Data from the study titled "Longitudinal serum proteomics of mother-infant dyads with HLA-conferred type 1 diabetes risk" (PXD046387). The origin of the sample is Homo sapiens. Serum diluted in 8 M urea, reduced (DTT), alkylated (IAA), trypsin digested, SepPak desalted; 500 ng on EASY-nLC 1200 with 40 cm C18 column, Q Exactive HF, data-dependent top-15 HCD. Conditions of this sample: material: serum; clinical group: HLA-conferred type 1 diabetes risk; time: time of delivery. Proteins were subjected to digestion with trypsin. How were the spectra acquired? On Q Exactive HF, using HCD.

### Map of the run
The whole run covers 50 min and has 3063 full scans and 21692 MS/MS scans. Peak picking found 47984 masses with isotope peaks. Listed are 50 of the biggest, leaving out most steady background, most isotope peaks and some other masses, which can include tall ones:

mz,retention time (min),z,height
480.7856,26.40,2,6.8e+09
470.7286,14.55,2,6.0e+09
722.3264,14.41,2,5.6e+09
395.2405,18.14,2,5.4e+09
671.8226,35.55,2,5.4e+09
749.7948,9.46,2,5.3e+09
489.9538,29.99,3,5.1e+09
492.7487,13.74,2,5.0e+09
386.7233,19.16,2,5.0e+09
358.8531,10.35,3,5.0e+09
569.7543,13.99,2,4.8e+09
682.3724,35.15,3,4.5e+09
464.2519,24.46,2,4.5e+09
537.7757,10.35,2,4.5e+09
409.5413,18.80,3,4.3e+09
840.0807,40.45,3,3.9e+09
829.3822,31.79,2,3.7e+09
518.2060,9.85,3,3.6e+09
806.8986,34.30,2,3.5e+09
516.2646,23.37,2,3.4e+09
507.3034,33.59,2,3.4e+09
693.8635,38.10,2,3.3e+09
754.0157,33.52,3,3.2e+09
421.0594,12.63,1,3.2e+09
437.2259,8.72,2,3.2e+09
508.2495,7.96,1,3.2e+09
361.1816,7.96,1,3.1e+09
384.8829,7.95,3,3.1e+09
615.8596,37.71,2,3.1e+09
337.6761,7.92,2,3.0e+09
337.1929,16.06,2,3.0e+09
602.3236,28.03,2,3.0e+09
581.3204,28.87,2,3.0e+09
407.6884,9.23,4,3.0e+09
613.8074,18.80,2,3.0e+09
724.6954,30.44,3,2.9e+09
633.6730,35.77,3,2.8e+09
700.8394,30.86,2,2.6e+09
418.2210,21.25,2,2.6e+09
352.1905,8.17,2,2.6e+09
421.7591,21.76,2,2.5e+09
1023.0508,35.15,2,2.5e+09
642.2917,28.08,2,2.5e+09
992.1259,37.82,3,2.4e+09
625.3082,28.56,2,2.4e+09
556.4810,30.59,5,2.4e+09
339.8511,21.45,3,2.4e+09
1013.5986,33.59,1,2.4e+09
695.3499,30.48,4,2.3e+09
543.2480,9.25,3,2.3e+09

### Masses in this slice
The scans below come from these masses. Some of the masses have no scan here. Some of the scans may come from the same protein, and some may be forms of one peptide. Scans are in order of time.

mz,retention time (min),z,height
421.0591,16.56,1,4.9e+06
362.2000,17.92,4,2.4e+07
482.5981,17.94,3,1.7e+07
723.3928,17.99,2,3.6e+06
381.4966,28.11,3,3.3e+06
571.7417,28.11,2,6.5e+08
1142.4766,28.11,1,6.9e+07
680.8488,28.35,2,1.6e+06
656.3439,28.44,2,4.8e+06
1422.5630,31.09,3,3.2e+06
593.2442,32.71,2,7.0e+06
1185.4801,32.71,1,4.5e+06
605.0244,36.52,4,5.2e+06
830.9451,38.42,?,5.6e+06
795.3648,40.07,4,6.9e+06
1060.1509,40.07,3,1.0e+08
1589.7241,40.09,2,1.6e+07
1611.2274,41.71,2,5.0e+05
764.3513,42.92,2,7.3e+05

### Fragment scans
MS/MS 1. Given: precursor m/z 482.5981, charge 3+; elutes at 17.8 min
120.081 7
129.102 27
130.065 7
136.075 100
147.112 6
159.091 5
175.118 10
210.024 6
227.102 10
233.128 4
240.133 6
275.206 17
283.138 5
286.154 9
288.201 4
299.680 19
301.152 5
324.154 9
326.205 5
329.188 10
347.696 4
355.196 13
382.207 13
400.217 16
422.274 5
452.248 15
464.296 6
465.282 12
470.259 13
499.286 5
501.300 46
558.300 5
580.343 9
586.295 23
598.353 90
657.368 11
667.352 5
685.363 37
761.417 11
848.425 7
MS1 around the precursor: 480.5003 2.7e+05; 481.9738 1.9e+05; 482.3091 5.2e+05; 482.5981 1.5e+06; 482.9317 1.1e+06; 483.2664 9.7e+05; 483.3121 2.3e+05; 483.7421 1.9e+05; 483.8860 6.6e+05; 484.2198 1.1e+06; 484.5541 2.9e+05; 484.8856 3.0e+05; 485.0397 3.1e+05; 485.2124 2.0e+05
Proposed sequence: GDKVWVYPPEKK
Chance of being right: 99%
Source protein: Hemopexin (HPX, P02790)
Fragment assignments: 147.112 -> y1, 275.206 -> y2, 501.300 -> y4, 598.353 -> y5, 299.680 -> y5^2, 761.417 -> y6, 301.152 -> b3, 400.217 -> b4, 586.295 -> b5, 685.363 -> b6, 848.425 -> b7, 129.102 -> y1-H2O, 580.343 -> y5-H2O, 283.138 -> b3-H2O, 382.207 -> b4-H2O, 667.352 -> b6-H2O, 558.300 -> a5, 657.368 -> a6, 227.102 -> int PE, 286.154 -> int VW, 324.154 -> int PPE, 355.196 -> int PEK, 452.248 -> int PPEK, 136.075 -> immonium Y, 159.091 -> immonium W

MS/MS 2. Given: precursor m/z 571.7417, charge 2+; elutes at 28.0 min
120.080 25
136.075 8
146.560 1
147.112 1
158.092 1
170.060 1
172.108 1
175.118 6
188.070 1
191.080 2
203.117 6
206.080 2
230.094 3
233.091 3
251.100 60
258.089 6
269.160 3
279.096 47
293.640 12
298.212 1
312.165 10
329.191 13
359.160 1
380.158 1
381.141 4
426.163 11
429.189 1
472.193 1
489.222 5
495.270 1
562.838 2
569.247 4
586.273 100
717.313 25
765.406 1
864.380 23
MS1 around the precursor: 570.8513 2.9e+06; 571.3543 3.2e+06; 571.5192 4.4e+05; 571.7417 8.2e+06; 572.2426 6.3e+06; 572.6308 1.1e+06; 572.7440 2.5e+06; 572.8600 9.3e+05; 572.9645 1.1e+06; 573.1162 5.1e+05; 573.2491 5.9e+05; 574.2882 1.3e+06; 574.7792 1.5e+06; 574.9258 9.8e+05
Proposed sequence: DYFMPC(+57.02)PGR
Chance of being right: 99%
Source protein: Hemopexin (HPX, P02790)
Fragment assignments: 175.118 -> y1, 329.191 -> y3, 489.222 -> y4, 586.273 -> y5, 293.640 -> y5^2, 717.313 -> y6, 359.160 -> y6^2, 864.380 -> y7, 279.096 -> b2, 426.163 -> b3, 158.092 -> y1-NH3, 312.165 -> y3-NH3, 472.193 -> y4-NH3, 569.247 -> y5-NH3, 251.100 -> a2, 230.094 -> int PC(+57.02)-CO, 258.089 -> int PC(+57.02), 120.080 -> immonium F, 136.075 -> immonium Y

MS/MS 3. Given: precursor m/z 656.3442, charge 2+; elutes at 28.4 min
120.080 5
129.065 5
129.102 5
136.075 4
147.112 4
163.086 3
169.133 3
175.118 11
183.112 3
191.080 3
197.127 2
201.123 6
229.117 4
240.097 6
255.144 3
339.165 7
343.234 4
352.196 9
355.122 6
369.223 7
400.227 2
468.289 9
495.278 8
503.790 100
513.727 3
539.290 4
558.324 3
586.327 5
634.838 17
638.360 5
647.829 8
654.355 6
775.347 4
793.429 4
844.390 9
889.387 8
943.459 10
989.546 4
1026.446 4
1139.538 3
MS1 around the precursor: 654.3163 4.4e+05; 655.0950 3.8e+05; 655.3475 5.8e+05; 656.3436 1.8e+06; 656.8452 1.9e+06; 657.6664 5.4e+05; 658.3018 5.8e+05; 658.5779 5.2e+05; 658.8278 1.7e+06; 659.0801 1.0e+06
Proposed sequence: (+43.01)-FDPVRGEVPPR
Chance of being right: 85%
Source protein: Hemopexin (HPX, P02790)
Fragment assignments: 175.118 -> y1, 369.223 -> y3, 468.289 -> y4, 654.355 -> y6, 503.790 -> y9^2, 191.080 -> b1, 844.390 -> b7, 943.459 -> b8, 255.144 -> y2-NH3, 352.196 -> y3-NH3, 793.429 -> y7-NH3, 989.546 -> y9-NH3, 495.278 -> y9-NH3^2, 163.086 -> a1, 647.829 -> precursor-NH3^2, 169.133 -> int PV-CO, 197.127 -> int PV, 201.123 -> int EV-CO, 229.117 -> int EV, 539.290 -> int PVRGE, 638.360 -> int PVRGEV, 120.080 -> immonium F

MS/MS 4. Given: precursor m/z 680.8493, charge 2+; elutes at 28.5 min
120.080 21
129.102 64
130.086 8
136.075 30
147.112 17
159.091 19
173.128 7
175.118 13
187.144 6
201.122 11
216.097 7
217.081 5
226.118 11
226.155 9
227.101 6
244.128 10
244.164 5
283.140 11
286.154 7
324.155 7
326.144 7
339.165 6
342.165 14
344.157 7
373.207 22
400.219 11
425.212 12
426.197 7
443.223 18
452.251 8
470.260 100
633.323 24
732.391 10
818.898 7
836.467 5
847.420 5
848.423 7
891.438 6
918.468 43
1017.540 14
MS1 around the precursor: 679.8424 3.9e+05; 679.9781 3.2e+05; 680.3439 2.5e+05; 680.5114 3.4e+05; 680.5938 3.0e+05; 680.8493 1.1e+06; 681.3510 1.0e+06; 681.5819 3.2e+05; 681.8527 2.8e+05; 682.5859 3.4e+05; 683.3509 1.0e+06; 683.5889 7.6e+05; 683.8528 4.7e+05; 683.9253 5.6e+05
Proposed sequence: (+43.01)-GDKVWVYPPEK
Chance of being right: 85%
Source protein: Hemopexin (HPX, P02790)
Fragment assignments: 147.112 -> y1, 373.207 -> y3, 470.260 -> y4, 633.323 -> y5, 732.391 -> y6, 918.468 -> y7, 1017.540 -> y8, 344.157 -> b3, 443.223 -> b4, 891.438 -> b7, 129.102 -> y1-H2O, 130.086 -> y1-NH3, 452.251 -> y4-H2O, 326.144 -> b3-H2O, 425.212 -> b4-H2O, 426.197 -> b4-NH3, 227.101 -> int PE, 244.128 -> int DK, 286.154 -> int VW, 324.155 -> int PPE, 136.075 -> immonium Y, 159.091 -> immonium W

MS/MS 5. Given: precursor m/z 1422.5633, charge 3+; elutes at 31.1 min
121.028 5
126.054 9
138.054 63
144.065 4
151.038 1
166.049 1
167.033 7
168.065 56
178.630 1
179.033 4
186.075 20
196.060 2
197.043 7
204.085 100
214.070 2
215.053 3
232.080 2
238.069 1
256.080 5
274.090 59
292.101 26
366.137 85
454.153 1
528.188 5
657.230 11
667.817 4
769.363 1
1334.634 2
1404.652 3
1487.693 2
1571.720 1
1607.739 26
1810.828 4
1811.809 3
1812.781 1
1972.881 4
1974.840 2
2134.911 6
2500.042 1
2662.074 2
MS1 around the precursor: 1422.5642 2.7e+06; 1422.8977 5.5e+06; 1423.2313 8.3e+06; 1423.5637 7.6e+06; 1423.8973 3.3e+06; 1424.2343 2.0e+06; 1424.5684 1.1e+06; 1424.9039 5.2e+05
Proposed sequence: no reliable match

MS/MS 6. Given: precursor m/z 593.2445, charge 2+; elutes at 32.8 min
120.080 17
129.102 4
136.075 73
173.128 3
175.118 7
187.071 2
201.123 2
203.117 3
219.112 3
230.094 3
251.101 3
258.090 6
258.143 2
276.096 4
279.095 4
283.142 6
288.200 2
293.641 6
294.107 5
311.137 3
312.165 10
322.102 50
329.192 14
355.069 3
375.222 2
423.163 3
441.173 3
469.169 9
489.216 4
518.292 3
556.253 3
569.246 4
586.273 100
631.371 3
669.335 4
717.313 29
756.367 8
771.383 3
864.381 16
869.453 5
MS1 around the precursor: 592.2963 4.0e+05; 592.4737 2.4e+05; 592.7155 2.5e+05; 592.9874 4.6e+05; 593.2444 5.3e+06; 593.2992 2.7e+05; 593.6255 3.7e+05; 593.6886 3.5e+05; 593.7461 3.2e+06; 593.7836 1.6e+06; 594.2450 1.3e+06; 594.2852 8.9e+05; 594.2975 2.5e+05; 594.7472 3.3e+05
Relative to scan 2, this peptide measures about 43.01 Da heavier. Recurring here: that scan's y1, y3, y4, y5, y5^2, y6 and y7. Moved by the same mass: that scan's b2 to 322.102, b3 to 469.169.
Proposed sequence: (+43.01)-DYFMPC(+57.02)PGR
Chance of being right: 85%
Source protein: Hemopexin (HPX, P02790)
Fragment assignments: 175.118 -> y1, 329.192 -> y3, 489.216 -> y4, 586.273 -> y5, 293.641 -> y5^2, 717.313 -> y6, 864.381 -> y7, 322.102 -> b2, 469.169 -> b3, 312.165 -> y3-NH3, 569.246 -> y5-NH3, 294.107 -> a2, 441.173 -> a3, 230.094 -> int PC(+57.02)-CO, 258.090 -> int PC(+57.02), 283.142 -> int YF-CO, 311.137 -> int YF, 120.080 -> immonium F, 136.075 -> immonium Y

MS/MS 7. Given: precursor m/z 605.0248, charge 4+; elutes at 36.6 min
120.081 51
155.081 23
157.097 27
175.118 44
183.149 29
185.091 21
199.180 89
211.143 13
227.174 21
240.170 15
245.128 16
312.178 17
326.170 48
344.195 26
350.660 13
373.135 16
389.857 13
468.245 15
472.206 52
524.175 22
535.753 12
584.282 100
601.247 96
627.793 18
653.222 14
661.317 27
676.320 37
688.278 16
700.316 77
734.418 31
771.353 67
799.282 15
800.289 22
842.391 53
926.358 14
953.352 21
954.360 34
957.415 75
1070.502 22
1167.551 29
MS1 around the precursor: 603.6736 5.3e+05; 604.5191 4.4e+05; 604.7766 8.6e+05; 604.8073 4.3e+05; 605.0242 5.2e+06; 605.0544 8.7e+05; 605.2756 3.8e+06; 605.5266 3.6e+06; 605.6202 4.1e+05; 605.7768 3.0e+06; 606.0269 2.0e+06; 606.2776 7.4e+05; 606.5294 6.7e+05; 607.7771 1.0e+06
Proposed sequence: LLQDEFPGIPSPLDAAVEC(+57.02)HR, carrying an iron(III) ion in place of three protons (+52.911 Da) at an undetermined site
Chance of being right: 90%
Source protein: Hemopexin (HPX, P02790)
Fragment assignments: 175.118 -> y1, 312.178 -> y2, 472.206 -> y3, 601.247 -> y4, 700.316 -> y5, 350.660 -> y5^2, 771.353 -> y6, 842.391 -> y7, 957.415 -> y8, 1070.502 -> y9, 535.753 -> y9^2, 1167.551 -> y10, 584.282 -> y10^2, 389.857 -> y10^3, 627.793 -> y11^2, 676.320 -> y12^2, 688.278 -> y18^3, 227.174 -> b2, 799.282 -> b6, 953.352 -> b8, 199.180 -> a2, 155.081 -> int PG, 157.097 -> int PS-CO, 183.149 -> int IP-CO, 185.091 -> int PS, 211.143 -> int IP, 245.128 -> int FP, 326.170 -> int PLD, 468.245 -> int PLDAA, 120.081 -> immonium F

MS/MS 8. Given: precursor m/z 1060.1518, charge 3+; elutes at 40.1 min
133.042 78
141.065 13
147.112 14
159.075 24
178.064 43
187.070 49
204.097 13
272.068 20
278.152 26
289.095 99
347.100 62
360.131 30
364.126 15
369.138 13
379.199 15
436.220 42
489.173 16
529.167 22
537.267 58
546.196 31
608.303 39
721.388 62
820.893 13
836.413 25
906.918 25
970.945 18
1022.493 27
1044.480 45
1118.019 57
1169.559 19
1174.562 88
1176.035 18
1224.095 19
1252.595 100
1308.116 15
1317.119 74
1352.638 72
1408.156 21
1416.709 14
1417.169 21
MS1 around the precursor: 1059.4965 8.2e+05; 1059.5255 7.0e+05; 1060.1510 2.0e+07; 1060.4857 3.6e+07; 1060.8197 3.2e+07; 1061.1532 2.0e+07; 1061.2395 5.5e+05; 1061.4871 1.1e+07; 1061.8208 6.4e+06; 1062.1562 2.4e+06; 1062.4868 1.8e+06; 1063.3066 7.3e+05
Proposed sequence: GEC(+57.02)QAEGVLFFQGDREWFWDLATGTMK
Chance of being right: 99%
Source protein: Hemopexin (HPX, P02790)
Fragment assignments: 147.112 -> y1, 278.152 -> y2, 379.199 -> y3, 436.220 -> y4, 537.267 -> y5, 608.303 -> y6, 721.388 -> y7, 836.413 -> y8, 1022.493 -> y9, 1169.559 -> y10, 820.893 -> y13^2, 906.918 -> y15^2, 970.945 -> y16^2, 1044.480 -> y17^2, 1118.019 -> y18^2, 1174.562 -> y19^2, 1224.095 -> y20^2, 1252.595 -> y21^2, 1317.119 -> y22^2, 1352.638 -> y23^2, 187.070 -> b2, 347.100 -> b3, 546.196 -> b5, 1308.116 -> y22-H2O^2, 1408.156 -> y24-NH3^2, 529.167 -> b5-NH3, 159.075 -> a2, 289.095 -> int C(+57.02)Q, 360.131 -> int C(+57.02)QA, 489.173 -> int EC(+57.02)QA, 133.042 -> immonium C(cam)

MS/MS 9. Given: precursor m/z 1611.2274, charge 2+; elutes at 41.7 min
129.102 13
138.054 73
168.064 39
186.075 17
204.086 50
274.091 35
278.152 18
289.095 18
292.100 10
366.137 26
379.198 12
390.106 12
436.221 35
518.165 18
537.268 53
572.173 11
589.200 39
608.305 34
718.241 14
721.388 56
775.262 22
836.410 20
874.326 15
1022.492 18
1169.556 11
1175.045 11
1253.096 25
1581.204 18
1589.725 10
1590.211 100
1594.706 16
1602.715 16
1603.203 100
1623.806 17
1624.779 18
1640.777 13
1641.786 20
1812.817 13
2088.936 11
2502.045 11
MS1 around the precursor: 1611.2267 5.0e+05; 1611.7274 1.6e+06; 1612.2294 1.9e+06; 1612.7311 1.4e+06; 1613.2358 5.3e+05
Relative to scan 8, this peptide measures about 43.01 Da heavier. Shared peaks include scan 8's y3, y4, y5, y6, y7, y8, y9 and y10. Shifted by that mass: that scan's b3 to 390.106, b5 to 589.200.
Proposed sequence: (+43.01)-GEC(+57.02)QAEGVLFFQGDREWFWDLATGTMK
Chance of being right: 90%
Source protein: Hemopexin (HPX, P02790)
Fragment assignments: 278.152 -> y2, 379.198 -> y3, 436.221 -> y4, 537.268 -> y5, 608.305 -> y6, 721.388 -> y7, 836.410 -> y8, 1022.492 -> y9, 1169.556 -> y10, 1640.777 -> y13, 1812.817 -> y15, 390.106 -> b3, 518.165 -> b4, 589.200 -> b5, 718.241 -> b6, 775.262 -> b7, 874.326 -> b8, 129.102 -> y1-H2O, 572.173 -> b5-NH3, 1602.715 -> precursor-NH3^2, 289.095 -> int C(+57.02)Q, 1641.786 -> y13 iso1

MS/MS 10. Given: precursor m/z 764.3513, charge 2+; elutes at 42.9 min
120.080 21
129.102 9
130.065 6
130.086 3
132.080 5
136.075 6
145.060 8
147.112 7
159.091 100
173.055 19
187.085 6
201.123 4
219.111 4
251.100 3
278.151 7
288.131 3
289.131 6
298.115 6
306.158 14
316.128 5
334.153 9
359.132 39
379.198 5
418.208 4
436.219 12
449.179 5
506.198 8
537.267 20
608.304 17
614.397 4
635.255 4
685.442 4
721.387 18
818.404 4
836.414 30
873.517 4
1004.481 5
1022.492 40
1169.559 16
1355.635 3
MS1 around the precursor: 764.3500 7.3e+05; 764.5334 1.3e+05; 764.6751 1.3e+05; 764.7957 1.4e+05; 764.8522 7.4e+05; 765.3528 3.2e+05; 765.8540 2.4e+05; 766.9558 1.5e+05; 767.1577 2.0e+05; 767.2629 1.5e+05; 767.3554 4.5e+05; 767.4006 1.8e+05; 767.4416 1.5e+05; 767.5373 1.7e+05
Compared with scan 9, this peptide measures about 1693.75 Da lighter. Shared peaks include that scan's y3, y4, y5, y6, y7, y8, y9 and y10.
Proposed sequence: (+43.01)-EWFWDLATGTMK
Chance of being right: 90%
Source protein: Hemopexin (HPX, P02790)
Fragment assignments: 147.112 -> y1, 278.151 -> y2, 379.198 -> y3, 436.219 -> y4, 537.267 -> y5, 608.304 -> y6, 721.387 -> y7, 836.414 -> y8, 1022.492 -> y9, 1169.559 -> y10, 1355.635 -> y11, 173.055 -> b1, 359.132 -> b2, 506.198 -> b3, 129.102 -> y1-H2O, 130.086 -> y1-NH3, 418.208 -> y4-H2O, 818.404 -> y8-H2O, 1004.481 -> y9-H2O, 145.060 -> a1, 306.158 -> int WF-CO, 334.153 -> int WF, 449.179 -> int FWD, 635.255 -> int WFWD, 120.080 -> immonium F, 159.091 -> immonium W

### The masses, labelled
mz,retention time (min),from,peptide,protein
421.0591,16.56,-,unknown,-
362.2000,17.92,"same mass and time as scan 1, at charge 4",GDKVWVYPPEKK,HPX
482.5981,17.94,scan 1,GDKVWVYPPEKK,HPX
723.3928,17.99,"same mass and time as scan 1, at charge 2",GDKVWVYPPEKK,HPX
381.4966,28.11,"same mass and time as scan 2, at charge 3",DYFMPC(+57.02)PGR,HPX
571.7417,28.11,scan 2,DYFMPC(+57.02)PGR,HPX
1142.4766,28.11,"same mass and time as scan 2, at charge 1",DYFMPC(+57.02)PGR,HPX
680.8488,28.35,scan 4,(+43.01)-GDKVWVYPPEK,HPX
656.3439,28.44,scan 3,(+43.01)-FDPVRGEVPPR,HPX
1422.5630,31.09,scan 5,unknown,-
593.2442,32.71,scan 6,(+43.01)-DYFMPC(+57.02)PGR,HPX
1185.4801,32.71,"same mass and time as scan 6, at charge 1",(+43.01)-DYFMPC(+57.02)PGR,HPX
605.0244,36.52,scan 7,LLQDEFPGIPSPLDAAVEC(+57.02)HR with an iron(III) ion in place of three protons (+52.911 Da); the site is not settled,HPX
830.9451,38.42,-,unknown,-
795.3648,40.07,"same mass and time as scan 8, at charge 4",GEC(+57.02)QAEGVLFFQGDREWFWDLATGTMK,HPX
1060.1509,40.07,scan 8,GEC(+57.02)QAEGVLFFQGDREWFWDLATGTMK,HPX
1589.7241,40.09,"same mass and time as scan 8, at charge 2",GEC(+57.02)QAEGVLFFQGDREWFWDLATGTMK,HPX
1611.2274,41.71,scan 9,(+43.01)-GEC(+57.02)QAEGVLFFQGDREWFWDLATGTMK,HPX
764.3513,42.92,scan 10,(+43.01)-EWFWDLATGTMK,HPX

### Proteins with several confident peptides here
- Scans 1, 2, 3, 4, 6, 7, 8, 9 and 10: 7 peptides of Hemopexin (HPX, P02790). These scans cover residues 113-124, 131-178, 209-219 and 226-234 of its 462 residues.